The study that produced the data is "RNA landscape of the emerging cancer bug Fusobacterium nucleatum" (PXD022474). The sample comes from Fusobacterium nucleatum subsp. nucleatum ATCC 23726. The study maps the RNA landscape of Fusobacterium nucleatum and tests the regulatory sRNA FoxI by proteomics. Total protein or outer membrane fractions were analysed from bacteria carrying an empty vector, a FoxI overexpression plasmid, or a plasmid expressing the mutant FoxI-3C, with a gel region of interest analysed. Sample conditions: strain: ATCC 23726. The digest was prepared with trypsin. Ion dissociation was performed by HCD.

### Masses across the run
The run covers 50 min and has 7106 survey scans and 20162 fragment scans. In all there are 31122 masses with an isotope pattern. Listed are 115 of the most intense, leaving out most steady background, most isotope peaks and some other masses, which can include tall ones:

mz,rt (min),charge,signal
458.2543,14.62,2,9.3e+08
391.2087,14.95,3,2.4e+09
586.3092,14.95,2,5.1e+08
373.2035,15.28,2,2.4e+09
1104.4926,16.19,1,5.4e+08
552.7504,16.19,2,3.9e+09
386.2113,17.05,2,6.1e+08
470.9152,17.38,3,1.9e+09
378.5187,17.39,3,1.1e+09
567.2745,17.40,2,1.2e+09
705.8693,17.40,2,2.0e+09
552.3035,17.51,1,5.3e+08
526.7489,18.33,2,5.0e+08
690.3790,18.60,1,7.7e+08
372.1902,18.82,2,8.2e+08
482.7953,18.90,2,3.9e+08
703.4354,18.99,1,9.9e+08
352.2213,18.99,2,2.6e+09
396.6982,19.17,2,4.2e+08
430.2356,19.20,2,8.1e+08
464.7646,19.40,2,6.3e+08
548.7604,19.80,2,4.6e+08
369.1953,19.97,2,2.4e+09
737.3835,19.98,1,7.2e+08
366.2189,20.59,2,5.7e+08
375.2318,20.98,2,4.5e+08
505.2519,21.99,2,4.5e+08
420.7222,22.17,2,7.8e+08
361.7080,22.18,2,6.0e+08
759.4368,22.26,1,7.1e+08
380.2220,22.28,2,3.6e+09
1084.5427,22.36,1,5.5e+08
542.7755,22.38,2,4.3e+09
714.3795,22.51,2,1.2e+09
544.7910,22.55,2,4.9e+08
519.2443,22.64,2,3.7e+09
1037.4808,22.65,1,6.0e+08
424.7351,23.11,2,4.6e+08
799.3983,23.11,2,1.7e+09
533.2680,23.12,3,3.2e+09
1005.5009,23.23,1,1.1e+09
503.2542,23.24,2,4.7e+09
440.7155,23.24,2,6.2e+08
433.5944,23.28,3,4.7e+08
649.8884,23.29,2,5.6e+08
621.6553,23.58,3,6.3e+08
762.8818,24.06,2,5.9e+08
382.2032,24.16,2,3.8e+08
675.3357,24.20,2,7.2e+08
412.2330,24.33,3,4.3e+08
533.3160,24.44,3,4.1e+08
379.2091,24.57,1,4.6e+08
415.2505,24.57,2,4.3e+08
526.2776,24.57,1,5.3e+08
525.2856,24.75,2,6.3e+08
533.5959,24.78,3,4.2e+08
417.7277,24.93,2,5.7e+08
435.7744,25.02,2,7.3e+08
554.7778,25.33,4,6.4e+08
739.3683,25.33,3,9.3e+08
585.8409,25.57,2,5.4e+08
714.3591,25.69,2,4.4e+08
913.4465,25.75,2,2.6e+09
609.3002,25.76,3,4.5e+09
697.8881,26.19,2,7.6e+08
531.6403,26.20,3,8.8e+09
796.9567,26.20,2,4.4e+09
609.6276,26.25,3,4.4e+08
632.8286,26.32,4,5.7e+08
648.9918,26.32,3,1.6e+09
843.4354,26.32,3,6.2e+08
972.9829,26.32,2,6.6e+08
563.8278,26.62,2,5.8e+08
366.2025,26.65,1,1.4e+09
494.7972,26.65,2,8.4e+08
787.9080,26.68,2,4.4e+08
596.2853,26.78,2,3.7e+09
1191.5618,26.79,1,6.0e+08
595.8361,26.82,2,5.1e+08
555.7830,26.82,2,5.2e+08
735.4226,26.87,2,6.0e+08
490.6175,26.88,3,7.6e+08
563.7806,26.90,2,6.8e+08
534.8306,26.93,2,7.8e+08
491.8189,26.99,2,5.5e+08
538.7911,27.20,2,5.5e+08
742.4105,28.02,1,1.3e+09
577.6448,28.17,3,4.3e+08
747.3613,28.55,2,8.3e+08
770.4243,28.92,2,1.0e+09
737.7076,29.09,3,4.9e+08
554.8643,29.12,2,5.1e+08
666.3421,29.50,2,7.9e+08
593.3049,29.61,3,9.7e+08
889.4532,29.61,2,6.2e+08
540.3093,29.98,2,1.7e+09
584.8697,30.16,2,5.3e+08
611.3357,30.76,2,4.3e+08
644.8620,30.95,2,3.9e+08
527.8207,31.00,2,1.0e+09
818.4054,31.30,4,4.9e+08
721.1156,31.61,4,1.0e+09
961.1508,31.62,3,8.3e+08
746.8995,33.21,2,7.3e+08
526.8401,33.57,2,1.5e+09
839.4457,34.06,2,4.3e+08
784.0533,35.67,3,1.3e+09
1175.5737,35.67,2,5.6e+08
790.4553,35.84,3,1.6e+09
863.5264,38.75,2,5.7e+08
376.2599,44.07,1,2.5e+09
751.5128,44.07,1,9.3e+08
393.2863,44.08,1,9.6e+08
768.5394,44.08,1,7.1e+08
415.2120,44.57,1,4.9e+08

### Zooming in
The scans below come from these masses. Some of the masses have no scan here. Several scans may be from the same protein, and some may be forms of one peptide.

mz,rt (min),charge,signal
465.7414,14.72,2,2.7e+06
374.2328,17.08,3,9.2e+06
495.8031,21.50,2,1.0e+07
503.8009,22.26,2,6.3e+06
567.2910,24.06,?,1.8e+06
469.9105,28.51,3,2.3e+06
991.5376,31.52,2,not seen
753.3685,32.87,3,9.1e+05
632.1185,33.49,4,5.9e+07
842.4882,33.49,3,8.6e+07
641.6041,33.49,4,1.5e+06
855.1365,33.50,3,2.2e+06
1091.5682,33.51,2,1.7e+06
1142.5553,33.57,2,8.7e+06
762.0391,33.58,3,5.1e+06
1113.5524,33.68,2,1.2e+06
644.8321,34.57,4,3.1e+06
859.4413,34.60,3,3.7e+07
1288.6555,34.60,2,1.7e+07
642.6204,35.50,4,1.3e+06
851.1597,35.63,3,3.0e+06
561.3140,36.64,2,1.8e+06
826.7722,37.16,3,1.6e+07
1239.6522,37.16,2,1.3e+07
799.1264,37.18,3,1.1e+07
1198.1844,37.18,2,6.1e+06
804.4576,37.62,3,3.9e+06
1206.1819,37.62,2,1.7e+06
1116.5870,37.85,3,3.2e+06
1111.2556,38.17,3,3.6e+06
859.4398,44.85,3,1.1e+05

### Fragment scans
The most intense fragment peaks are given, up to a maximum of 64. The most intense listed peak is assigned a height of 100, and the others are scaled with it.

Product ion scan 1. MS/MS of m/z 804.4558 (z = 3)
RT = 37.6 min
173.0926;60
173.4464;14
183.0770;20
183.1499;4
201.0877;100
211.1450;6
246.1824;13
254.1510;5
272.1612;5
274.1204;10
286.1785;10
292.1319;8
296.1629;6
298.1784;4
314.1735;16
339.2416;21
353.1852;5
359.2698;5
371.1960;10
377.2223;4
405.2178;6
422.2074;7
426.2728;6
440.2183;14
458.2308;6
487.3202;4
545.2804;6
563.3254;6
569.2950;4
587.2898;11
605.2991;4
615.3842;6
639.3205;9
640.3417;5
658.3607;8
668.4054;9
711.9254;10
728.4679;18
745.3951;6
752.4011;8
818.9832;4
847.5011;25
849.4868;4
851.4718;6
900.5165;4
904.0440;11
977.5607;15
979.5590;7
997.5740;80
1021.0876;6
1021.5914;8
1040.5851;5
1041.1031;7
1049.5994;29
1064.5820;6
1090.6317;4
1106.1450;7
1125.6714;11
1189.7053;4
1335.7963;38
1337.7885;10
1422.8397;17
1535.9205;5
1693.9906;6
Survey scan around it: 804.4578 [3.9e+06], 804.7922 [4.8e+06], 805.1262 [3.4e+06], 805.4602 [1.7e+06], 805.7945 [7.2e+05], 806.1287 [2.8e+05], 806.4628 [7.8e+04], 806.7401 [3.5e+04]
Match: (ac)-SAIGSFLGTLSPLKPGDLGAQIVK
How sure: 0.85
From: Acetyl-CoA C-acetyltransferase (atoB, D5RE94)
Matched peaks:
173.0926 a2
183.0770 b2-H2O
183.1499 internal PL-CO
201.0877 b2
211.1450 internal PL
246.1824 y2
254.1510 internal LGT-H2O
272.1612 internal LGT
274.1204 internal GSF-H2O
286.1785 a3
292.1319 internal GSF
296.1629 b3-H2O
298.1784 internal LSP
314.1735 b3
339.2416 internal PLK
353.1852 b4-H2O
359.2698 y3
371.1960 b4
405.2178 internal IGSF
426.2728 internal SPLK
440.2183 b5-H2O
458.2308 b5
487.3202 y4
563.3254 y11++
587.2898 b6-H2O
605.2991 b6
615.3842 y6
668.4054 y13++
711.9254 y14++
728.4679 y7
818.9832 y16++
847.5011 y17++
900.5165 y9
904.0440 y18++
977.5607 y19++
979.5590 y10-H2O
997.5740 y10
1021.0876 y20++
1021.5914 y20++ isotope
1040.5851 y21-H2O++
1041.1031 y21-NH3++
1049.5994 y21++
1106.1450 y22++
1125.6714 y11
1335.7963 y13
1422.8397 y14
1535.9205 y15
1693.9906 y17

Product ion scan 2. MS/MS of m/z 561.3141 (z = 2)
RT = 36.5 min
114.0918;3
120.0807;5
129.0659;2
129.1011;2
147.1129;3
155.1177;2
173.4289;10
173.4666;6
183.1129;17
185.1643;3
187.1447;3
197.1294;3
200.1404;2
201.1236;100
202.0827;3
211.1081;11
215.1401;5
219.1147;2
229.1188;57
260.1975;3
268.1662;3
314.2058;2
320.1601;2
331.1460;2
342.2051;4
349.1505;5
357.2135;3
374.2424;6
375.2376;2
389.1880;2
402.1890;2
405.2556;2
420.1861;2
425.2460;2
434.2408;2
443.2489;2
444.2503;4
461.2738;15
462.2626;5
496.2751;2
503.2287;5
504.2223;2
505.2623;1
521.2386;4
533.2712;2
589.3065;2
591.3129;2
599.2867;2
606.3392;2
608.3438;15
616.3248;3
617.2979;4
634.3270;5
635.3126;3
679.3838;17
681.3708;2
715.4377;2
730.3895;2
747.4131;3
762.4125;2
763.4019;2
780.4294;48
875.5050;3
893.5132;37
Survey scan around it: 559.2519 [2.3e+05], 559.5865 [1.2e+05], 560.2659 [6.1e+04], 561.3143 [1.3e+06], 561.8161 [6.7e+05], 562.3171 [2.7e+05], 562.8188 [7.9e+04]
Match: (fo)-SIITAFSNIK
How sure: 0.60
Not ruled out: S(fo)IITAFSNIK (0.25)
From: a variant or close relative of Acetyl-CoA C-acetyltransferase (atoB, D5RE94)
Matched peaks for the leading candidate:
120.0807 immonium F
129.1011 y1-H2O
147.1129 y1
187.1447 internal IT-CO
197.1294 internal IT-H2O
201.1236 a2
202.0827 internal SN
211.1081 b2-H2O
215.1401 internal IT
219.1147 internal AF
229.1188 b2
260.1975 y2
314.2058 a3
320.1601 internal TAF
342.2051 b3
349.1505 internal FSN
357.2135 y3-NH3
374.2424 y3
425.2460 b4-H2O
443.2489 b4
444.2503 y4-NH3
461.2738 y4
496.2751 b5-H2O
591.3129 y5-NH3
608.3438 y5
679.3838 y6
730.3895 b7-H2O
762.4125 y7-H2O
763.4019 y7-NH3
780.4294 y7
875.5050 y8-H2O
893.5132 y8

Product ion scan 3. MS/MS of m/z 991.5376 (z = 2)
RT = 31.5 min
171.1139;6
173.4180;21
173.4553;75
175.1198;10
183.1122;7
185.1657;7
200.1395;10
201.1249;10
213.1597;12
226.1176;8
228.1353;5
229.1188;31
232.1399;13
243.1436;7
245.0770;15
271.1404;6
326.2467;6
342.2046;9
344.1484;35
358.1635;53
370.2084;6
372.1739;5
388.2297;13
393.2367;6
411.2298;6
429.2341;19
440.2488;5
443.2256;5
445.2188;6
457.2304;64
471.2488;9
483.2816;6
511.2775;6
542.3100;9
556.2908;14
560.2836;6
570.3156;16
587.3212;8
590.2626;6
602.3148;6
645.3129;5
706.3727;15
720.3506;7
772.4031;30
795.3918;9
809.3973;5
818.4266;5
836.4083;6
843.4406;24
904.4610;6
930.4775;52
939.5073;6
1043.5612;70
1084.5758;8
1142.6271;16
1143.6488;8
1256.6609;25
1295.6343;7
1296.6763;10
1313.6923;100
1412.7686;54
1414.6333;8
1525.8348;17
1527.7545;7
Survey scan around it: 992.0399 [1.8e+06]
Match: IDEVIVGNVLSAGQAQGVGR
How sure: 0.99
From: Acetyl-CoA C-acetyltransferase (atoB, D5RE94)
Matched peaks:
175.1198 y1
185.1657 internal VI-CO
201.1249 a2
213.1597 internal VI
229.1188 b2
232.1399 y2
245.0770 internal DE
271.1404 internal VGN
342.2046 internal EVI
358.1635 b3
370.2084 internal VGNV
388.2297 y4
429.2341 a4
457.2304 b4
570.3156 b5
587.3212 y6
772.4031 y8
843.4406 y9
930.4775 y10
939.5073 b9
1043.5612 y11
1142.6271 y12
1256.6609 y13
1296.6763 y14-NH3
1313.6923 y14
1412.7686 y15
1525.8348 y16

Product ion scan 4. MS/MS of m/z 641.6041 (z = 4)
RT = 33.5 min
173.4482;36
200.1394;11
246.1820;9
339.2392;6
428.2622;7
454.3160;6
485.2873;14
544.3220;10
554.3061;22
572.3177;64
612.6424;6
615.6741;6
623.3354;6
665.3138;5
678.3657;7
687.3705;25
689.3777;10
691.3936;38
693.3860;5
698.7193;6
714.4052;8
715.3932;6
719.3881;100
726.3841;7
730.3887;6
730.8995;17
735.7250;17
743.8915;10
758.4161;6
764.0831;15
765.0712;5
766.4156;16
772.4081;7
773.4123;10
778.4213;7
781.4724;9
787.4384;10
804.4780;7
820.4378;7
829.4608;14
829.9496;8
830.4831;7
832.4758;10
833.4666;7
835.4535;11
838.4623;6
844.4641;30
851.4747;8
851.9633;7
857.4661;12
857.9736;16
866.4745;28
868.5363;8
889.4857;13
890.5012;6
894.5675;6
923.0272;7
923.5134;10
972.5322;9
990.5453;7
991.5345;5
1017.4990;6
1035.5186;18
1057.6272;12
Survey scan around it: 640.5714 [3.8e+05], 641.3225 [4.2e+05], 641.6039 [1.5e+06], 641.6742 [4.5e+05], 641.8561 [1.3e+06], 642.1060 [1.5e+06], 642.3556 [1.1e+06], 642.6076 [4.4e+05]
Match: RSAIGSFLGTLSPLKPGDLGAQIVK, carrying a calcium ion in place of two protons (+37.947 Da) at an undetermined site
How sure: 0.90
From: Acetyl-CoA C-acetyltransferase (atoB, D5RE94)
Matched peaks:
246.1820 y2
339.2392 internal PLK
428.2622 b4
485.2873 b5
544.3220 a6
554.3061 b6-H2O
572.3177 b6
612.6424 b18+++
615.6741 y18+++
678.3657 y13-H2O++
687.3705 y13++
691.3936 a7
719.3881 b7
730.8995 y14++
735.7250 b22+++
773.4123 b23+++
778.4213 y15-H2O++
787.4384 y15++
804.4780 b16-H2O++
829.4608 y16-NH3++
832.4758 b8
833.4666 b17-NH3++
857.4661 y17-H2O++
857.9736 y17-H2O++ isotope
866.4745 y17++
889.4857 b9
923.0272 y18++
972.5322 b10-H2O
990.5453 b10
1017.4990 y10-H2O
1035.5186 y10

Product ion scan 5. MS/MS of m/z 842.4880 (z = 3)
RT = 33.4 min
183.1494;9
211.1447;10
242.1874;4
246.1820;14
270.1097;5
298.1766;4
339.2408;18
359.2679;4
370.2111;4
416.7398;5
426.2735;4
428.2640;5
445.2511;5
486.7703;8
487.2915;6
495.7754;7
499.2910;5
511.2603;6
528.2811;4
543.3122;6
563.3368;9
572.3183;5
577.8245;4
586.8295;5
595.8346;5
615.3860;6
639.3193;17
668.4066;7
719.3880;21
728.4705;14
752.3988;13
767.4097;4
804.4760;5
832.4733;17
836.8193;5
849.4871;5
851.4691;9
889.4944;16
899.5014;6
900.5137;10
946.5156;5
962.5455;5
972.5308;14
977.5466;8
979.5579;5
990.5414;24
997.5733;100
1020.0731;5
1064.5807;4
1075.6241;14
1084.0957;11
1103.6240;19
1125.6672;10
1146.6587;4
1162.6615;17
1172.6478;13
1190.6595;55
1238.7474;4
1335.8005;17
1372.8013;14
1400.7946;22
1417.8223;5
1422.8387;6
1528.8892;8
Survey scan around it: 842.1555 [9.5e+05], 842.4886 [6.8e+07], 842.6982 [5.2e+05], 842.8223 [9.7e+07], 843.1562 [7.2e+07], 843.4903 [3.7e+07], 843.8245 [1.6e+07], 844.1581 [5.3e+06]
Against scan 4, the neutral mass is about 37.95 Da lighter. Recurring here: scan 4's b4, b6, b7, b8, b9, b10 and y2. Shifted by that mass, divided by the ion's charge: that scan's y10 to 997.5733, y13++ to 668.4066.
Match: RSAIGSFLGTLSPLKPGDLGAQIVK
How sure: 0.99
From: Acetyl-CoA C-acetyltransferase (atoB, D5RE94)
Matched peaks:
183.1494 internal PL-CO
211.1447 internal PL
242.1874 internal LK
246.1820 y2
270.1097 internal PGD
298.1766 internal LSP
339.2408 internal PLK
359.2679 y3
370.2111 internal LGAQ
416.7398 b8++
426.2735 internal SPLK
428.2640 b4
445.2511 b9++
486.7703 b10-H2O++
495.7754 b10++
499.2910 y10++
543.3122 b11-H2O++
563.3368 y11++
572.3183 b6
586.8295 b12-H2O++
595.8346 b12++
615.3860 y6
668.4066 y13++
719.3880 b7
728.4705 y7
804.4760 b16-H2O++
832.4733 b8
836.8193 precursor-NH3+++
889.4944 b9
899.5014 b18++
900.5137 y9
962.5455 a10
972.5308 b10-H2O
979.5579 y10-H2O
990.5414 b10
997.5733 y10
1020.0731 b21++
1084.0957 b22++
1103.6240 b11
1125.6672 y11
1162.6615 a12
1172.6478 b12-H2O
1190.6595 b12
1238.7474 y12
1335.8005 y13
1372.8013 a14
1400.7946 b14
1422.8387 y14
1528.8892 b15

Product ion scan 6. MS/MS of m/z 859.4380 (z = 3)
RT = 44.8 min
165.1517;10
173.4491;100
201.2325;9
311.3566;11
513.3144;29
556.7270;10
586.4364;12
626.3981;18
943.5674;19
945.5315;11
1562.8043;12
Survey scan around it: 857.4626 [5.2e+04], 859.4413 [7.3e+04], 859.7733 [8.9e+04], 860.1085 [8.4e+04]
Match: AGEADLVIAGGTESM(ox)SGAGFILPGAIR
How sure: 0.55
From: Acetyl-CoA C-acetyltransferase (atoB, D5RE94), if the peptide is right
Matched peaks:
513.3144 y5
626.3981 y6
943.5674 y9

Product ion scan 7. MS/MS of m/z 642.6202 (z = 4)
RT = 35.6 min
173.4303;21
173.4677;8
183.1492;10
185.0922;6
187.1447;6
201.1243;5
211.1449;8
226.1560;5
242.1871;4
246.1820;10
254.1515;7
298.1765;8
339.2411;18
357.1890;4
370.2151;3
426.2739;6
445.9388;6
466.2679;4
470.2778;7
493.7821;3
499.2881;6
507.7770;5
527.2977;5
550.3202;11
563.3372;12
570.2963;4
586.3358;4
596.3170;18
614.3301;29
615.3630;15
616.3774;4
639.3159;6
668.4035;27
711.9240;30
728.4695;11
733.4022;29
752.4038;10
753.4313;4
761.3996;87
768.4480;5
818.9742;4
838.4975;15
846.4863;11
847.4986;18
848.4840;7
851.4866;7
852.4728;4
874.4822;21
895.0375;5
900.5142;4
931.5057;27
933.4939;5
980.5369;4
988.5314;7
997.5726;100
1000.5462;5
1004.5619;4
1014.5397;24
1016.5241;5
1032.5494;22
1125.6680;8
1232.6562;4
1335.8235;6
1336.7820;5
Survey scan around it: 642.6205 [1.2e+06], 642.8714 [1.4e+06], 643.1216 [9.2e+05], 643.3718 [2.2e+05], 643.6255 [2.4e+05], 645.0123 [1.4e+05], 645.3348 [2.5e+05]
Against scan 5, the neutral mass is about 42.01 Da heavier. The peaks in common include that scan's y7, y9, y10, y10++, y11, y11++, y13 and y13++. Moved by the same mass: scan 5's b4 to 470.2778, b6 to 614.3301, b7 to 761.3996, b8 to 874.4822, b9 to 931.5057.
Match: (ac)-RSAIGSFLGTLSPLKPGDLGAQIVK
How sure: 0.70
From: Acetyl-CoA C-acetyltransferase (atoB, D5RE94), if the peptide is right
Matched peaks:
183.1492 internal PL-CO
185.0922 internal SP
201.1243 internal LS
211.1449 internal PL
226.1560 internal KP
242.1871 internal LK
246.1820 y2
298.1765 internal LSP
339.2411 internal PLK
357.1890 b3
426.2739 internal SPLK
445.9388 y13+++
470.2778 b4
499.2881 y10++
507.7770 b10-H2O++
527.2977 b5
563.3372 y11++
586.3358 a6
596.3170 b6-H2O
614.3301 b6
668.4035 y13++
711.9240 y14++
728.4695 y7
733.4022 a7
761.3996 b7
818.9742 y16++
838.4975 y17-H2O++
846.4863 a8
847.4986 y17++
874.4822 b8
895.0375 y18-H2O++
900.5142 y9
931.5057 b9
980.5369 y10-NH3
997.5726 y10
1004.5619 a10
1014.5397 b10-H2O
1032.5494 b10
1125.6680 y11
1232.6562 b12
1335.8235 y13

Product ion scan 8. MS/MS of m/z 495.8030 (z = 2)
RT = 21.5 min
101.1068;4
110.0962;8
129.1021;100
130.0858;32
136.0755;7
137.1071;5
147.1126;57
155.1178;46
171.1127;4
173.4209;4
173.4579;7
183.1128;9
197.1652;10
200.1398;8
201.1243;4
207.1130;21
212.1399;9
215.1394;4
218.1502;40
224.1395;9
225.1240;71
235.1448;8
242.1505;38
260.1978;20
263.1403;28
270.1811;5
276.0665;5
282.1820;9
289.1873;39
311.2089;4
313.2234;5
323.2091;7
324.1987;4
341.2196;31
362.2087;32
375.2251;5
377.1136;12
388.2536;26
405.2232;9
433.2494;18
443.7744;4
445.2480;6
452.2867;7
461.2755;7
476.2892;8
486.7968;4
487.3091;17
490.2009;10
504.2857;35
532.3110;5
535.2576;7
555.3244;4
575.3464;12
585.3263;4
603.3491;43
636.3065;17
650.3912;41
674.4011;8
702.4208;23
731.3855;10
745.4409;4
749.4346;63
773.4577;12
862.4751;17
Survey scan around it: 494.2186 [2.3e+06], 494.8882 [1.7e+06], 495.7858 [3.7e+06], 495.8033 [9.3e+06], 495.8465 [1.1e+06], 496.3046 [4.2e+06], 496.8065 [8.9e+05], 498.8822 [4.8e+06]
Match: (+26)-SKVYVVAAK
How sure: 0.85
From: Acetyl-CoA C-acetyltransferase (atoB, D5RE94)
Matched peaks:
101.1068 immonium K
129.1021 y1-H2O
130.0858 y1-NH3
136.0755 immonium Y
147.1126 y1
171.1127 internal VA
200.1398 y2-H2O
201.1243 y2-NH3
218.1502 y2
224.1395 b2-H2O
225.1240 b2-NH3
235.1448 internal VY-CO
242.1505 b2
263.1403 internal VY
270.1811 internal VVA
289.1873 y3
313.2234 a3
323.2091 b3-H2O
341.2196 b3
362.2087 internal VYV
375.2251 y7++
388.2536 y4
461.2755 internal VYVV
476.2892 a4
486.7968 precursor-H2O++
504.2857 b4
603.3491 b5
650.3912 y6
702.4208 b6
773.4577 b7

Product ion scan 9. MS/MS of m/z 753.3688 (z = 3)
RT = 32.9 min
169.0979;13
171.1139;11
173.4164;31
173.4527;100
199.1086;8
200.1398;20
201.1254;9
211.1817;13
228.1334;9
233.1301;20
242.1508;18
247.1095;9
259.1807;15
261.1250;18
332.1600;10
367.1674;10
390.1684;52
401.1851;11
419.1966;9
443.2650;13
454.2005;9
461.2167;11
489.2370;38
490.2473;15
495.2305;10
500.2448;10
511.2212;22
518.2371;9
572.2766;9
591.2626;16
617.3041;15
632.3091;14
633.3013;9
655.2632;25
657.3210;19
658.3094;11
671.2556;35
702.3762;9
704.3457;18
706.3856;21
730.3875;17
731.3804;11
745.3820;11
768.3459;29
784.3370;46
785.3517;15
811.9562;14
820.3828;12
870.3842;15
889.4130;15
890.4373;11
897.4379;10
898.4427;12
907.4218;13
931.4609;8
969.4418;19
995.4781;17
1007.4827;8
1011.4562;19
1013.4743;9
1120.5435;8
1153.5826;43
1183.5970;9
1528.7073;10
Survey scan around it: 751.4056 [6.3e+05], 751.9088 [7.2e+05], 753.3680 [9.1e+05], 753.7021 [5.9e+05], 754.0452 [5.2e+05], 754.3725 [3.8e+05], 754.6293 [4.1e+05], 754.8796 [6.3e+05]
Match: AGIPYEVPAYSVNIIC(cam)GSGM(diox)K
How sure: 0.40
From: Acetyl-CoA C-acetyltransferase (atoB, D5RE94), if the peptide is right
Matched peaks:
242.1508 b3
247.1095 y5-H2O++
367.1674 y3
454.2005 y4
511.2212 y5
671.2556 y6
730.3875 b7
784.3370 y7
1011.4562 y9
1528.7073 y14

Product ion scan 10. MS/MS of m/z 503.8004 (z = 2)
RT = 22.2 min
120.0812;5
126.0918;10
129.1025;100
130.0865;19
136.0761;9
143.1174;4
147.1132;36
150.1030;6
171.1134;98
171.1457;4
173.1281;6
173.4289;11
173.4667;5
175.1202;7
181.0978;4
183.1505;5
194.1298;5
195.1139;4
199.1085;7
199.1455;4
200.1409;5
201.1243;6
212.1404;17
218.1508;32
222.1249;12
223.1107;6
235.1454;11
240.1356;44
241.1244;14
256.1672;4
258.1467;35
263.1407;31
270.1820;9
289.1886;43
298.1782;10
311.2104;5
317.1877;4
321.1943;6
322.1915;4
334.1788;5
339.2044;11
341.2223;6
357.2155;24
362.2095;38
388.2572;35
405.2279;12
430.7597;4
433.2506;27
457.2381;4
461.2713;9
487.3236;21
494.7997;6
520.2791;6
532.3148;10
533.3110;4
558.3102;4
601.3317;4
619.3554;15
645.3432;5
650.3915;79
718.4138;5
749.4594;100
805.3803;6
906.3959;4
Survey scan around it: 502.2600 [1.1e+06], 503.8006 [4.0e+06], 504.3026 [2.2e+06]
Relative to scan 8, this peptide measures about 15.99 Da heavier. The peaks in common include that scan's y1, y2, y3, y4 and y6. Shifted by that mass: that scan's b2 to 258.1467, b3 to 357.2155, b4 to 520.2791, b6 to 718.4138.
Match: (ac)-SKVYVVAAK
How sure: 0.99
From: Acetyl-CoA C-acetyltransferase (atoB, D5RE94)
Matched peaks:
129.1025 y1-H2O
130.0865 y1-NH3
136.0761 immonium Y
143.1174 internal VA-CO
147.1132 y1
171.1134 internal VA
199.1455 internal VV
200.1409 y2-H2O
201.1243 y2-NH3
218.1508 y2
235.1454 internal VY-CO
240.1356 b2-H2O
258.1467 b2
263.1407 internal VY
270.1820 internal VVA
289.1886 y3
317.1877 y6-NH3++
339.2044 b3-H2O
341.2223 internal VVAA
357.2155 b3
362.2095 internal VYV
388.2572 y4
487.3236 y5
494.7997 precursor-H2O++
520.2791 b4
601.3317 b5-H2O
650.3915 y6
718.4138 b6
749.4594 y7

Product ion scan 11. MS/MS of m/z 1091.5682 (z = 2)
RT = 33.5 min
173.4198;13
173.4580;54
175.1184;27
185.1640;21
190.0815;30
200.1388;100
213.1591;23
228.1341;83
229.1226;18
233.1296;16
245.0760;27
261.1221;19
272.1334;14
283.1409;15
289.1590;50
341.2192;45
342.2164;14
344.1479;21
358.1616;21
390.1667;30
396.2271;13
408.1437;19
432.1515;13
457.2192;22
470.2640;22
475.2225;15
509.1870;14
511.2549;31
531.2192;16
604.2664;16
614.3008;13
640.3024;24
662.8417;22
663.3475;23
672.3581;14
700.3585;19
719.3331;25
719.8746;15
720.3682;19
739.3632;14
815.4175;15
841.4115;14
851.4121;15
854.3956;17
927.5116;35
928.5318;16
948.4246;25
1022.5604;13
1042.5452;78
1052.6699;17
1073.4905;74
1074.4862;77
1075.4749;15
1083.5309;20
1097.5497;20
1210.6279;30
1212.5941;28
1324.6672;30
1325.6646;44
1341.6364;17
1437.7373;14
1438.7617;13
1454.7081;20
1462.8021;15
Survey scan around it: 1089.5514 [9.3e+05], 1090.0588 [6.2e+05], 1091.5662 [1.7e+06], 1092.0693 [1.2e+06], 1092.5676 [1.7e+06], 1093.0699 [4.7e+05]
Match: NILEETKVDPANIDEVIVGN
How sure: 0.99
From: Acetyl-CoA C-acetyltransferase (atoB, D5RE94)
Matched peaks:
190.0815 y2
200.1388 a2
228.1341 b2
283.1409 internal PAN
341.2192 b3
358.1616 internal IDE
470.2640 b4
662.8417 b12++
663.3475 b12++ isotope
672.3581 a6
700.3585 b6
841.4115 b15++
927.5116 b8
1042.5452 b9
1210.6279 b11
1324.6672 b12
1325.6646 b12 isotope
1437.7373 b13

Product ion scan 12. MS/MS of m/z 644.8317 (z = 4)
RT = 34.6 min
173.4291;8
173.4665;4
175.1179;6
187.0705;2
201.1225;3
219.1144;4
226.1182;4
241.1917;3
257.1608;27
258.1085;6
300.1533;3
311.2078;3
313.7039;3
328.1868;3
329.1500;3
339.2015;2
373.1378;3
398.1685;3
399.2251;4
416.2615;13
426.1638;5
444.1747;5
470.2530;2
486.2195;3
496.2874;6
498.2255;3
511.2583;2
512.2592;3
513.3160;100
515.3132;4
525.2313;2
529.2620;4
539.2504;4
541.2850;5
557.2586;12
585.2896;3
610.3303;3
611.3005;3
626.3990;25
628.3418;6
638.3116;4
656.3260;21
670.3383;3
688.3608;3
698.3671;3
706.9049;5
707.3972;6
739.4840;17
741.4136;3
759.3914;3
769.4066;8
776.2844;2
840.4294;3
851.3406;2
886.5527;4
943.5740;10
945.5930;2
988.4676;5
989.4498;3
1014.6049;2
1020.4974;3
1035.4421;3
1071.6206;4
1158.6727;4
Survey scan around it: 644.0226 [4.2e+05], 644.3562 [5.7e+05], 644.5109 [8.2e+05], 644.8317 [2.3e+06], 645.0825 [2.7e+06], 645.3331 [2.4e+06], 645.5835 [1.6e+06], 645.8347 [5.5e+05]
Match: AGEADLVIAGGTESM(ox)SGAGFILPGAIR
How sure: 0.99
From: Acetyl-CoA C-acetyltransferase (atoB, D5RE94)
Matched peaks:
175.1179 y1
187.0705 internal GE
226.1182 internal PGA
257.1608 y5++
258.1085 b3
300.1533 internal ADL
313.7039 y6++
328.1868 internal DLV
329.1500 b4
339.2015 internal LPGA
373.1378 internal GEAD
399.2251 internal ADLV
416.2615 y4
426.1638 b5-H2O
444.1747 b5
496.2874 y5-NH3
513.3160 y5
529.2620 a6
539.2504 b6-H2O
557.2586 b6
626.3990 y6
638.3116 b7-H2O
656.3260 b7
688.3608 y14-NH3++
739.4840 y7
741.4136 a8
769.4066 b8
886.5527 y8
943.5740 y9
1014.6049 y10
1071.6206 y11
1158.6727 y12

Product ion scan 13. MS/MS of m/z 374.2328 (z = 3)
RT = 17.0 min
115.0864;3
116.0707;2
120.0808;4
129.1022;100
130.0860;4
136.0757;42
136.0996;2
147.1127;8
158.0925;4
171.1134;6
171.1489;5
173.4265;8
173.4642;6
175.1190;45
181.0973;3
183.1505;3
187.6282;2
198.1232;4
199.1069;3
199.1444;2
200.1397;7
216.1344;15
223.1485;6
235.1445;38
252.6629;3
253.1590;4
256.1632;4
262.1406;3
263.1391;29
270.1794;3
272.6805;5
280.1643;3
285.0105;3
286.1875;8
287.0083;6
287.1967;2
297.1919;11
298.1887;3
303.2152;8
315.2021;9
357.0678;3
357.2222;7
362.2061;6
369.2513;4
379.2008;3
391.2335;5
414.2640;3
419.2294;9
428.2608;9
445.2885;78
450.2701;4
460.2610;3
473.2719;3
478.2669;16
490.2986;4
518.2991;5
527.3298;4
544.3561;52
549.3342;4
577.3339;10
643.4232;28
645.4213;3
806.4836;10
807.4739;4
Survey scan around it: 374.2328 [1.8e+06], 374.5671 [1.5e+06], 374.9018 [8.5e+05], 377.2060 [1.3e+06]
Match: SKVYVVAAKR
How sure: 0.98
From: Acetyl-CoA C-acetyltransferase (atoB, D5RE94)
Matched peaks:
136.0757 immonium Y
158.0925 y1-NH3
171.1134 internal VA
171.1489 internal VV-CO
175.1190 y1
187.6282 y3++
198.1232 b2-H2O
199.1069 b2-NH3
199.1444 internal VV
200.1397 internal AK
216.1344 b2
223.1485 y4++
235.1445 internal VY-CO
263.1391 internal VY
270.1794 internal VVA
272.6805 y5++
280.1643 b5-H2O++
286.1875 y2-NH3
297.1919 b3-H2O
303.2152 y2
315.2021 b3
357.2222 y3-NH3
362.2061 internal VYV
391.2335 internal KVY
428.2608 y4-NH3
445.2885 y4
450.2701 a4
460.2610 b4-H2O
478.2669 b4
490.2986 internal KVYV
527.3298 y5-NH3
544.3561 y5
577.3339 b5
643.4232 y6
806.4836 y7

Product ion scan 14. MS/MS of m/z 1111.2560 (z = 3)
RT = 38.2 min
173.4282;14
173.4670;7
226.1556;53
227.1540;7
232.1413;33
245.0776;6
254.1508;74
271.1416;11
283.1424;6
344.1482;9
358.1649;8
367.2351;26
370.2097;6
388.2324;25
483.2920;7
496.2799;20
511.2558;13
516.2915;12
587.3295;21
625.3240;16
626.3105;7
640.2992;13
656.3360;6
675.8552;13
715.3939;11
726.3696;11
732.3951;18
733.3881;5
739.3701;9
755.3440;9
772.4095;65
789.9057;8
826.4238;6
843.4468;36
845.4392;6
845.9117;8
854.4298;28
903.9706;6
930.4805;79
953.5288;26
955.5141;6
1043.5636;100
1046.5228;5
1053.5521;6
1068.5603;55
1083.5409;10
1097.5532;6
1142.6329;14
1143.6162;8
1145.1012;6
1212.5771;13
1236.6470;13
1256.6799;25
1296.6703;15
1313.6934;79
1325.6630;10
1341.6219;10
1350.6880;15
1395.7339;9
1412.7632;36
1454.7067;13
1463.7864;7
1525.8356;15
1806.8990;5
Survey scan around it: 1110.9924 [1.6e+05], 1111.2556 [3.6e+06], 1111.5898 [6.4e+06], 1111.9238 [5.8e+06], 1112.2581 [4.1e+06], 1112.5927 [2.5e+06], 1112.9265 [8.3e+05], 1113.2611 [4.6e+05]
Compared with scan 3, the neutral mass is about 1349.69 Da heavier. Recurring here: scan 3's y9, y10, y11, y12, y13, y14, y15 and y16. Moved by the same mass: scan 3's b4 to 1806.8990 (b16 here).
Match: (+26)-NILEETKVDPANIDEVIVGNVLSAGQAQGVGR
How sure: 0.80
From: Acetyl-CoA C-acetyltransferase (atoB, D5RE94), if the peptide is right
Matched peaks:
226.1556 a2
232.1413 y2
245.0776 internal DE
254.1508 b2
271.1416 internal VGN
283.1424 internal PAN
344.1482 internal DEV
358.1649 internal IDE
367.2351 b3
370.2097 internal VGNV
388.2324 y4
496.2799 b4
511.2558 internal PANID
516.2915 y5
587.3295 y6
625.3240 b5
640.2992 internal PANIDE
675.8552 b12++
715.3939 y7
726.3696 b6
732.3951 b13++
772.4095 y8
789.9057 b14++
826.4238 y9-NH3
843.4468 y9
845.9117 b15-NH3++
854.4298 b15++
903.9706 b16++
930.4805 y10
953.5288 b8
1043.5636 y11
1068.5603 b9
1142.6329 y12
1145.1012 b21++
1236.6470 b11
1256.6799 y13
1296.6703 y14-NH3
1313.6934 y14
1350.6880 b12
1395.7339 y15-NH3
1412.7632 y15
1463.7864 b13
1525.8356 y16
1806.8990 b16

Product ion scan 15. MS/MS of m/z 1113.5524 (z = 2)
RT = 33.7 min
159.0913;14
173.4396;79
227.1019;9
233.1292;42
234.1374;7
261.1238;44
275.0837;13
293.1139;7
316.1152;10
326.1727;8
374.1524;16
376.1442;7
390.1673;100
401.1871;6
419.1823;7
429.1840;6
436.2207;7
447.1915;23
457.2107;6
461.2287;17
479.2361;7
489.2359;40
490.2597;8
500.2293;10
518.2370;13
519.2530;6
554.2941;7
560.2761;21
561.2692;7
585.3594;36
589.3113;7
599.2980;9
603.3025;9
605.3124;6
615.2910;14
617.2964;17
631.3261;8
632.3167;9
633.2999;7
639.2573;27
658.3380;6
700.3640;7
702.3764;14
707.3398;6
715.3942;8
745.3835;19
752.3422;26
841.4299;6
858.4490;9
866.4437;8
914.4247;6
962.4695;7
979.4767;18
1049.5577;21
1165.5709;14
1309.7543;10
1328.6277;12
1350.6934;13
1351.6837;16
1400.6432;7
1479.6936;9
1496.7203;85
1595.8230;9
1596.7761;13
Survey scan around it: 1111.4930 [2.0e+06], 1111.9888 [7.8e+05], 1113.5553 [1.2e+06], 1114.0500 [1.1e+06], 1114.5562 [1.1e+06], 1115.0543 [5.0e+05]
Match: AGIPYEVPAYSVNIIC(cam)GSGMK
How sure: 0.90
From: Acetyl-CoA C-acetyltransferase (atoB, D5RE94)
Matched peaks:
261.1238 y2-NH3
326.1727 internal EVP
390.1673 internal PYE
479.2361 y5
489.2359 internal PYEV
639.2573 y6
752.3422 y7
979.4767 y9
1165.5709 y11
1328.6277 y12
1479.6936 y14-NH3
1496.7203 y14
1595.8230 y15

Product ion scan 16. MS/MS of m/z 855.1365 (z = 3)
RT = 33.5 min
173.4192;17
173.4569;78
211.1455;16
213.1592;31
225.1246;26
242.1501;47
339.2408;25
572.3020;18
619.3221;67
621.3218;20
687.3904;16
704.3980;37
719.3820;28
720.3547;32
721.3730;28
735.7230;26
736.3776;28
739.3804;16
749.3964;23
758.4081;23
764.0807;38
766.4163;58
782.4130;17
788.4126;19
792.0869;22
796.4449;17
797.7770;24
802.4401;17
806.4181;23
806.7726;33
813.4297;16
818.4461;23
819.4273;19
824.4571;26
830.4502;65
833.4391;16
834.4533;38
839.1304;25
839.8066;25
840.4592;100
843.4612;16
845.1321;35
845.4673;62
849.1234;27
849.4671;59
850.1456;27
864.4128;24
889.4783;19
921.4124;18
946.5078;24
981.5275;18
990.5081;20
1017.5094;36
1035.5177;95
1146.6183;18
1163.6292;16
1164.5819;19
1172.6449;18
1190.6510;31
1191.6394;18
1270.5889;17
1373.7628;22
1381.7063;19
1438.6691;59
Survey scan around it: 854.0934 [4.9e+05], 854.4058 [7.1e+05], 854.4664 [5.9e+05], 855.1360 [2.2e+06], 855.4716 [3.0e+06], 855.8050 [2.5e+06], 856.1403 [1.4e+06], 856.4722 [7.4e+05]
Match: RSAIGSFLGTLSPLKPGDLGAQIVK, carrying a calcium ion in place of two protons (+37.947 Da) at an undetermined site
How sure: 0.40
From: Acetyl-CoA C-acetyltransferase (atoB, D5RE94), if the peptide is right
Matched peaks:
242.1501 internal AIG
339.2408 internal PLK
687.3904 y13++
719.3820 b7
849.1234 precursor-H2O+++
849.4671 precursor-NH3+++
864.4128 y8-NH3
889.4783 b9
1017.5094 y10-H2O
1035.5177 y10
1163.6292 y11
1172.6449 b12-H2O
1190.6510 b12
1373.7628 y13

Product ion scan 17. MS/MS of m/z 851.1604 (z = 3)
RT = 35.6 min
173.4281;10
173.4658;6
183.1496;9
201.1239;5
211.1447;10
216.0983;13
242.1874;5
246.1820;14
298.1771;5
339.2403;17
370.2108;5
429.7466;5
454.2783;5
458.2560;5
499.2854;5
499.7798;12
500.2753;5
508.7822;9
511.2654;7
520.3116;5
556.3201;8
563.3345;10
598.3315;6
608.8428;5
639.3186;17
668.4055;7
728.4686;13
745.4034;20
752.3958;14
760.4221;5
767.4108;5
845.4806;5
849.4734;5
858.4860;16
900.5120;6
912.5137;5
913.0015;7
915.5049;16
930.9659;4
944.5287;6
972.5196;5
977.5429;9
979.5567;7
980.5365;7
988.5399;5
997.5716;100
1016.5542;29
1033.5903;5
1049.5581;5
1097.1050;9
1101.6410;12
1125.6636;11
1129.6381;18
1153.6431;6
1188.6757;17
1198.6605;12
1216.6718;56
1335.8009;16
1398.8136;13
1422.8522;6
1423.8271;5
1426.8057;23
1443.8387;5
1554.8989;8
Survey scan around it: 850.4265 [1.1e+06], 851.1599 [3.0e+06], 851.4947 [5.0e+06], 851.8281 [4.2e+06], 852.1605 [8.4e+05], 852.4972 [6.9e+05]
Match: (+26)-RSAIGSFLGTLSPLKPGDLGAQIVK
How sure: 0.40
From: Acetyl-CoA C-acetyltransferase (atoB, D5RE94), if the peptide is right
Matched peaks:
183.1496 internal PL-CO
201.1239 internal LS
211.1447 internal PL
242.1874 internal LK
246.1820 y2
298.1771 internal LSP
339.2403 internal PLK
370.2108 internal LGAQ
429.7466 b8++
454.2783 b4
458.2560 b9++
499.2854 y10++
499.7798 b10-H2O++
508.7822 b10++
556.3201 b11-H2O++
563.3345 y11++
598.3315 b6
608.8428 b12++
668.4055 y13++
728.4686 y7
745.4034 b7
845.4806 precursor-NH3+++
858.4860 b8
900.5120 y9
912.5137 b18++
915.5049 b9
979.5567 y10-H2O
980.5365 y10-NH3
997.5716 y10
1016.5542 b10
1097.1050 b22++
1101.6410 a11
1125.6636 y11
1129.6381 b11
1153.6431 b23++
1188.6757 a12
1198.6605 b12-H2O
1216.6718 b12
1335.8009 y13
1398.8136 a14
1426.8057 b14
1554.8989 b15

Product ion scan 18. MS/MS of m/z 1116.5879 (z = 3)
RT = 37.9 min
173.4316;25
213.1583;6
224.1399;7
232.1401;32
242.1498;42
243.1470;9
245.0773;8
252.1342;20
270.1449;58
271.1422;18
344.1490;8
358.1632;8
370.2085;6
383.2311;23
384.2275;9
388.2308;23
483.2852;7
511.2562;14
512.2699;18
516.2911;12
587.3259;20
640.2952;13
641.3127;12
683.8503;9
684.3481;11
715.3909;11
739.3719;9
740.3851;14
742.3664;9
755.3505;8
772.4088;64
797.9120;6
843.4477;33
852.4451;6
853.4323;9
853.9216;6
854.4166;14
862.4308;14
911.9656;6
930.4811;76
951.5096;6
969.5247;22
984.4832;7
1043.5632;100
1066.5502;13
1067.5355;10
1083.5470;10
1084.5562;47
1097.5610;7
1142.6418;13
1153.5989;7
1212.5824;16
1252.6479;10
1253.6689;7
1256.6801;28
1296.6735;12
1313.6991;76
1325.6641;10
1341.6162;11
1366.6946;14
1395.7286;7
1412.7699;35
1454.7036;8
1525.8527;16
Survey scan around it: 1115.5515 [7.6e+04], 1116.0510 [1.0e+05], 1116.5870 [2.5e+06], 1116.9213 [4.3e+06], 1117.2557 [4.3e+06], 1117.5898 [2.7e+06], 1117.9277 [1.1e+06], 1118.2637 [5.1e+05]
Against scan 3, the neutral mass is about 1365.68 Da heavier. Recurring here: that scan's y9, y10, y11, y12, y13, y14, y15 and y16.
Match: (ac)-NILEETKVDPANIDEVIVGNVLSAGQAQGVGR
How sure: 0.85
From: Acetyl-CoA C-acetyltransferase (atoB, D5RE94)
Matched peaks:
232.1401 y2
242.1498 a2
245.0773 internal DE
252.1342 b2-H2O
270.1449 b2
271.1422 internal VGN
344.1490 internal DEV
358.1632 internal IDE
370.2085 internal VGNV
383.2311 b3
384.2275 internal IVGN
388.2308 y4
511.2562 internal PANID
512.2699 b4
516.2911 y5
587.3259 y6
640.2952 internal PANIDE
641.3127 b5
683.8503 b12++
684.3481 b12++ isotope
715.3909 y7
740.3851 b13++
742.3664 b6
772.4088 y8
797.9120 b14++
843.4477 y9
852.4451 b7-H2O
853.4323 b7-NH3
853.9216 b15-NH3++
862.4308 b15++
911.9656 b16++
930.4811 y10
951.5096 b8-H2O
969.5247 b8
1043.5632 y11
1066.5502 b9-H2O
1067.5355 b9-NH3
1084.5562 b9
1142.6418 y12
1252.6479 b11
1256.6801 y13
1296.6735 y14-NH3
1313.6991 y14
1366.6946 b12
1395.7286 y15-NH3
1412.7699 y15
1525.8527 y16

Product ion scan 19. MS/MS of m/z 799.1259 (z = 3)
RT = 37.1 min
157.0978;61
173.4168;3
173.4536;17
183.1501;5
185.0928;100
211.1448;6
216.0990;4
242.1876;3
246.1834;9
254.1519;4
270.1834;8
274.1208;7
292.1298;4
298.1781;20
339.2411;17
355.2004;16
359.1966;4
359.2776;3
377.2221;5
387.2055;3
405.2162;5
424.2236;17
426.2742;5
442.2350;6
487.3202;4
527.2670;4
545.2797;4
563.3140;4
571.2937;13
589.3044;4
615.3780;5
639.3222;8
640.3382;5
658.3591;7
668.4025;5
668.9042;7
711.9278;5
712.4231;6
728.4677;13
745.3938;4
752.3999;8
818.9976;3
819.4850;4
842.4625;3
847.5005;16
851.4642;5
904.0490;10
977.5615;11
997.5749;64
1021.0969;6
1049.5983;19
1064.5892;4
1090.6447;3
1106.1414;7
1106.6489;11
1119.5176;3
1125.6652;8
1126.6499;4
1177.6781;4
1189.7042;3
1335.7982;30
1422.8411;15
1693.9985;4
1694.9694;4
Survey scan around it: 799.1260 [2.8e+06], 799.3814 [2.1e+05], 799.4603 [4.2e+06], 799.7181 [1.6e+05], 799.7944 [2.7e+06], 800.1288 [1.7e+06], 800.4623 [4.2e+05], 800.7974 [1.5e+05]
Compared with scan 1, this peptide measures about 15.99 Da lighter. Shared peaks include that scan's y16++, y17, y17++, y18++, y19++, y20++, y21++ and y22++. Shifted by that mass: that scan's b2 to 185.0928, b3 to 298.1781, b4 to 355.2004, b5 to 442.2350, b6 to 589.3044.
Match: (+26)-SAIGSFLGTLSPLKPGDLGAQIVK
How sure: 0.85
From: Acetyl-CoA C-acetyltransferase (atoB, D5RE94)
Matched peaks:
157.0978 a2
183.1501 internal PL-CO
185.0928 b2
211.1448 internal PL
242.1876 internal LK
246.1834 y2
270.1834 a3
274.1208 internal GSF-H2O
292.1298 internal GSF
298.1781 b3
339.2411 internal PLK
355.2004 b4
359.1966 internal GTLS
405.2162 internal IGSF
424.2236 b5-H2O
426.2742 internal SPLK
442.2350 b5
487.3202 y4
571.2937 b6-H2O
589.3044 b6
615.3780 y6
668.4025 y13++
668.9042 y13++ isotope
711.9278 y14++
712.4231 y14++ isotope
728.4677 y7
818.9976 y16++
842.4625 b9-H2O
847.5005 y17++
904.0490 y18++
977.5615 y19++
997.5749 y10
1021.0969 y20++
1049.5983 y21++
1106.1414 y22++
1106.6489 y22++ isotope
1125.6652 y11
1335.7982 y13
1422.8411 y14
1693.9985 y17

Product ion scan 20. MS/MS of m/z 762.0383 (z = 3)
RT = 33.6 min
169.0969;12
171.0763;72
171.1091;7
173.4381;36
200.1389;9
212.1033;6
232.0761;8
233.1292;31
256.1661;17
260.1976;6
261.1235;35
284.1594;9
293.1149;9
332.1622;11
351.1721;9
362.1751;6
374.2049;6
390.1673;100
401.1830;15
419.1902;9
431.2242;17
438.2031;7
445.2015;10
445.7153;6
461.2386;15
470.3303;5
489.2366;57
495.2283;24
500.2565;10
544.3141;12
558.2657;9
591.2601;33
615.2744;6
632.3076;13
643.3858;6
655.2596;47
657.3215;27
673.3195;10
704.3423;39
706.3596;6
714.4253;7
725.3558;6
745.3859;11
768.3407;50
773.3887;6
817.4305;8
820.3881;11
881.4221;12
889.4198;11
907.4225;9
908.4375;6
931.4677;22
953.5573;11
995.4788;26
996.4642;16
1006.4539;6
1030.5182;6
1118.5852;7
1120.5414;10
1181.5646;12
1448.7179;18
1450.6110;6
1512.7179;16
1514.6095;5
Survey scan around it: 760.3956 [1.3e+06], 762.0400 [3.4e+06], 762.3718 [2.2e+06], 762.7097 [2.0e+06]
Match: (ac)-AGIPYEVPAYSVNIIC(cam)GSGM(ox)K
How sure: 0.90
From: Acetyl-CoA C-acetyltransferase (atoB, D5RE94)
Matched peaks:
171.0763 b2
256.1661 a3
284.1594 b3
332.1622 internal PAY
351.1721 y3
374.2049 y4-CH4SO
390.1673 internal PYE
419.1902 internal PAYS
431.2242 y5-CH4SO
438.2031 y4
489.2366 y9-H2O++
495.2283 y5
591.2601 y6-CH4SO
632.3076 internal PAYSVN
655.2596 y6
657.3215 internal PYEVPA
673.3195 b6
704.3423 y7-CH4SO
768.3407 y7
817.4305 y8-CH4SO
881.4221 y8
931.4677 y9-CH4SO
995.4788 y9
1181.5646 y11
1448.7179 y14-CH4SO
1512.7179 y14

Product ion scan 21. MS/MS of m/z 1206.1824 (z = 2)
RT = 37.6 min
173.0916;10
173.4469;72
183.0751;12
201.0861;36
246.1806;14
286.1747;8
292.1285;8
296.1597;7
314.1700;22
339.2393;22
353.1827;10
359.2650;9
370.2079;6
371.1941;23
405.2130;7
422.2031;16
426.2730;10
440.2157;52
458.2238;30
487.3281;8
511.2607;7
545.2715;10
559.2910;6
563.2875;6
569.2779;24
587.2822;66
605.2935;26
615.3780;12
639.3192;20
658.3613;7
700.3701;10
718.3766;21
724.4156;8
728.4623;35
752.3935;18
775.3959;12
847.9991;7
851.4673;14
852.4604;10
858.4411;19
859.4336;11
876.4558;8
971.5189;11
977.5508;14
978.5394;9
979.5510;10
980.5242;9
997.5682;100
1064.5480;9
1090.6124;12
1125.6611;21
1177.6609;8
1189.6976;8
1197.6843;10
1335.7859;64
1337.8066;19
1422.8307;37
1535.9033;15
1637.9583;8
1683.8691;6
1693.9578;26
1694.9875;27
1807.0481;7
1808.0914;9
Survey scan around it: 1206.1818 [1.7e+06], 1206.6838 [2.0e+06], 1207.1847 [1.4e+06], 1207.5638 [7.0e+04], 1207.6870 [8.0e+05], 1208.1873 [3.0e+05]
Same neutral mass as scan 1, at another charge and at about the same time. The peaks in common include scan 1's y6, y7, y10, y11, y13, y14, y15 and y17.
Match: (ac)-SAIGSFLGTLSPLKPGDLGAQIVK
How sure: 0.90
From: Acetyl-CoA C-acetyltransferase (atoB, D5RE94)
Matched peaks:
173.0916 a2
183.0751 b2-H2O
201.0861 b2
246.1806 y2
286.1747 a3
292.1285 internal GSF
296.1597 b3-H2O
314.1700 b3
339.2393 internal PLK
353.1827 b4-H2O
359.2650 y3
370.2079 internal LGAQ
371.1941 b4
405.2130 internal IGSF
426.2730 internal SPLK
440.2157 b5-H2O
458.2238 b5
487.3281 y4
587.2822 b6-H2O
605.2935 b6
615.3780 y6
700.3701 b7-H2O
718.3766 b7
728.4623 y7
775.3959 b8
858.4411 b9-H2O
876.4558 b9
971.5189 b10-H2O
979.5510 y10-H2O
980.5242 y10-NH3
997.5682 y10
1125.6611 y11
1197.6843 precursor-NH3++
1335.7859 y13
1422.8307 y14
1535.9033 y15
1683.8691 b17
1693.9578 y17
1807.0481 y18

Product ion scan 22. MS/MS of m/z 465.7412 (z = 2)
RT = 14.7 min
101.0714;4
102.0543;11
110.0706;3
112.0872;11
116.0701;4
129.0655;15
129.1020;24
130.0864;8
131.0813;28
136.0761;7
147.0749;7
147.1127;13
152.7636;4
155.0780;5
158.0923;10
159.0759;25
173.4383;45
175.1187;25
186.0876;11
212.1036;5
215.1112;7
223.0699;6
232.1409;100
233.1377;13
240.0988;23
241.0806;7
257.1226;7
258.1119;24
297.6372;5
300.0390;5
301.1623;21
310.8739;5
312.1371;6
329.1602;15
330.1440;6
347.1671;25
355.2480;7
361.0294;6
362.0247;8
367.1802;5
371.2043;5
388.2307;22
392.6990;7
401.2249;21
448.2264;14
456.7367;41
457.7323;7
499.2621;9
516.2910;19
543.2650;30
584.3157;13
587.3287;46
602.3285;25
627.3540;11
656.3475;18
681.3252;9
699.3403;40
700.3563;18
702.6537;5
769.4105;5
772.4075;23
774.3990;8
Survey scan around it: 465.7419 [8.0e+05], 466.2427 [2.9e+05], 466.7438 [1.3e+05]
Relative to scan 3, the neutral mass is about 1051.59 Da lighter. The peaks in common include scan 3's y1, y2, y4, y6 and y8.
Match: SAGQAQGVGR
How sure: 0.99
From: Acetyl-CoA C-acetyltransferase (atoB, D5RE94)
Matched peaks:
101.0714 immonium Q
112.0872 immonium R-NH3
129.0655 internal AG
131.0813 a2
158.0923 y1-NH3
159.0759 b2
175.1187 y1
186.0876 internal GQ
215.1112 y2-NH3
232.1409 y2
257.1226 internal AGQ
371.2043 y4-NH3
388.2307 y4
456.7367 precursor-H2O++
499.2621 y5-NH3
516.2910 y5
587.3287 y6
681.3252 b8-H2O
699.3403 b8
772.4075 y8

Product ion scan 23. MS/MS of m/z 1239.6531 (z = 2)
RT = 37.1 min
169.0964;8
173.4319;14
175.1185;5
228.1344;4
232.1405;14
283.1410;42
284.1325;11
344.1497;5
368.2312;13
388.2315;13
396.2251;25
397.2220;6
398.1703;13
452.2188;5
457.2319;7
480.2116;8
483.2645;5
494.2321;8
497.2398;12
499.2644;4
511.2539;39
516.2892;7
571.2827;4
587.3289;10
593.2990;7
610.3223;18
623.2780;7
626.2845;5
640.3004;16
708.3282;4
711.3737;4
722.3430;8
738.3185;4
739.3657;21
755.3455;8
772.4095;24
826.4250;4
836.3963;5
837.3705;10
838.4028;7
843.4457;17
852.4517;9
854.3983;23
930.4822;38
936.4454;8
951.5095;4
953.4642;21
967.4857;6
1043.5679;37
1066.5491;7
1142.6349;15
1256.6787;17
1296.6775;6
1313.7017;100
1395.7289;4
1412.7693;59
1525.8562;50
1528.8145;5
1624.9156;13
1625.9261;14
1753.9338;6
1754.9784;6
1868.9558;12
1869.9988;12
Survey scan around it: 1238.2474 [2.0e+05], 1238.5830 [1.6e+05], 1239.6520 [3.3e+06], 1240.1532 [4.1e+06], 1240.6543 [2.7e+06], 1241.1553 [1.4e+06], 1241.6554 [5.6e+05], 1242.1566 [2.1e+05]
Against scan 3, the neutral mass is about 496.23 Da heavier. The peaks in common include that scan's y9, y10, y11, y12, y13, y14, y15 and y16. Shifted by that mass: scan 3's b3 to 854.3983 (b8 here), b4 to 953.4642 (b9 here), b5 to 1066.5491 (b10 here).
Match: VDPANIDEVIVGNVLSAGQAQGVGR
How sure: 0.99
From: Acetyl-CoA C-acetyltransferase (atoB, D5RE94)
Matched peaks:
169.0964 internal PA
175.1185 y1
228.1344 internal NI
232.1405 y2
283.1410 internal PAN
344.1497 internal DEV
388.2315 y4
396.2251 internal PANI
398.1703 internal DPAN
457.2319 internal IDEV
480.2116 b5-NH3
497.2398 b5
499.2644 y5-NH3
511.2539 internal PANID
516.2892 y5
587.3289 y6
593.2990 b6-NH3
610.3223 b6
640.3004 internal PANIDE
708.3282 b7-NH3
772.4095 y8
826.4250 y9-NH3
837.3705 b8-NH3
843.4457 y9
854.3983 b8
930.4822 y10
936.4454 b9-NH3
953.4642 b9
1043.5679 y11
1066.5491 b10
1142.6349 y12
1256.6787 y13
1296.6775 y14-NH3
1313.7017 y14
1395.7289 y15-NH3
1412.7693 y15
1525.8562 y16
1624.9156 y17
1625.9261 y17 isotope

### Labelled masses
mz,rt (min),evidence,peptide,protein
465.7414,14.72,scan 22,SAGQAQGVGR,atoB
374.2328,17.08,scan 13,SKVYVVAAKR,atoB
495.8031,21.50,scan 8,(+26)-SKVYVVAAK,atoB
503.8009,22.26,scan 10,(ac)-SKVYVVAAK,atoB
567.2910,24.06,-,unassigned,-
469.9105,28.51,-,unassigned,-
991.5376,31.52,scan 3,IDEVIVGNVLSAGQAQGVGR,atoB
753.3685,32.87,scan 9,AGIPYEVPAYSVNIIC(cam)GSGM(diox)K (only a guess),"atoB, if the peptide is right"
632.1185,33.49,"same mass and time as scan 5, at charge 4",RSAIGSFLGTLSPLKPGDLGAQIVK,atoB
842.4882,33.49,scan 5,RSAIGSFLGTLSPLKPGDLGAQIVK,atoB
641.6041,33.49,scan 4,RSAIGSFLGTLSPLKPGDLGAQIVK + a calcium ion in place of two protons (+37.947 Da) (site open),atoB
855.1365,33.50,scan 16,"RSAIGSFLGTLSPLKPGDLGAQIVK plus a calcium ion in place of two protons (+37.947 Da), site not determined (only a guess)","atoB, if the peptide is right"
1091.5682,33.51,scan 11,NILEETKVDPANIDEVIVGN,atoB
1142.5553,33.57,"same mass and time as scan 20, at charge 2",(ac)-AGIPYEVPAYSVNIIC(cam)GSGM(ox)K,atoB
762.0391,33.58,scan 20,(ac)-AGIPYEVPAYSVNIIC(cam)GSGM(ox)K,atoB
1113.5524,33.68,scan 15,AGIPYEVPAYSVNIIC(cam)GSGMK,atoB
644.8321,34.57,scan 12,AGEADLVIAGGTESM(ox)SGAGFILPGAIR,atoB
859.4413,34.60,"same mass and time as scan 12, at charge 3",AGEADLVIAGGTESM(ox)SGAGFILPGAIR,atoB
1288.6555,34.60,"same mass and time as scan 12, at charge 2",AGEADLVIAGGTESM(ox)SGAGFILPGAIR,atoB
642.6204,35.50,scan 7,(ac)-RSAIGSFLGTLSPLKPGDLGAQIVK (uncertain),"atoB, if the peptide is right"
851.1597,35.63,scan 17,(+26)-RSAIGSFLGTLSPLKPGDLGAQIVK (only a guess),"atoB, if the peptide is right"
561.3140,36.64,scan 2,(fo)-SIITAFSNIK (site uncertain),a variant or close relative of atoB
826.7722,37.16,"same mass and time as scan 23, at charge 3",VDPANIDEVIVGNVLSAGQAQGVGR,atoB
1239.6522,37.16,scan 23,VDPANIDEVIVGNVLSAGQAQGVGR,atoB
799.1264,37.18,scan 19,(+26)-SAIGSFLGTLSPLKPGDLGAQIVK,atoB
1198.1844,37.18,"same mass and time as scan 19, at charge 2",(+26)-SAIGSFLGTLSPLKPGDLGAQIVK,atoB
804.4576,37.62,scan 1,(ac)-SAIGSFLGTLSPLKPGDLGAQIVK,atoB
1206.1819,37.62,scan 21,(ac)-SAIGSFLGTLSPLKPGDLGAQIVK,atoB
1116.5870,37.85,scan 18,(ac)-NILEETKVDPANIDEVIVGNVLSAGQAQGVGR,atoB
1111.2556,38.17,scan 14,(+26)-NILEETKVDPANIDEVIVGNVLSAGQAQGVGR (uncertain),"atoB, if the peptide is right"
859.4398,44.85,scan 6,AGEADLVIAGGTESM(ox)SGAGFILPGAIR (uncertain),"atoB, if the peptide is right"

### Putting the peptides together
- Scans 1, 2, 3, 4, 5, 8, 10, 11, 12, 13, 15, 18, 19, 20, 21, 22 and 23: 12 peptides of Acetyl-CoA C-acetyltransferase (atoB, D5RE94) or of its close relatives. Scans 6, 7, 9, 14, 16 and 17 may belong here too.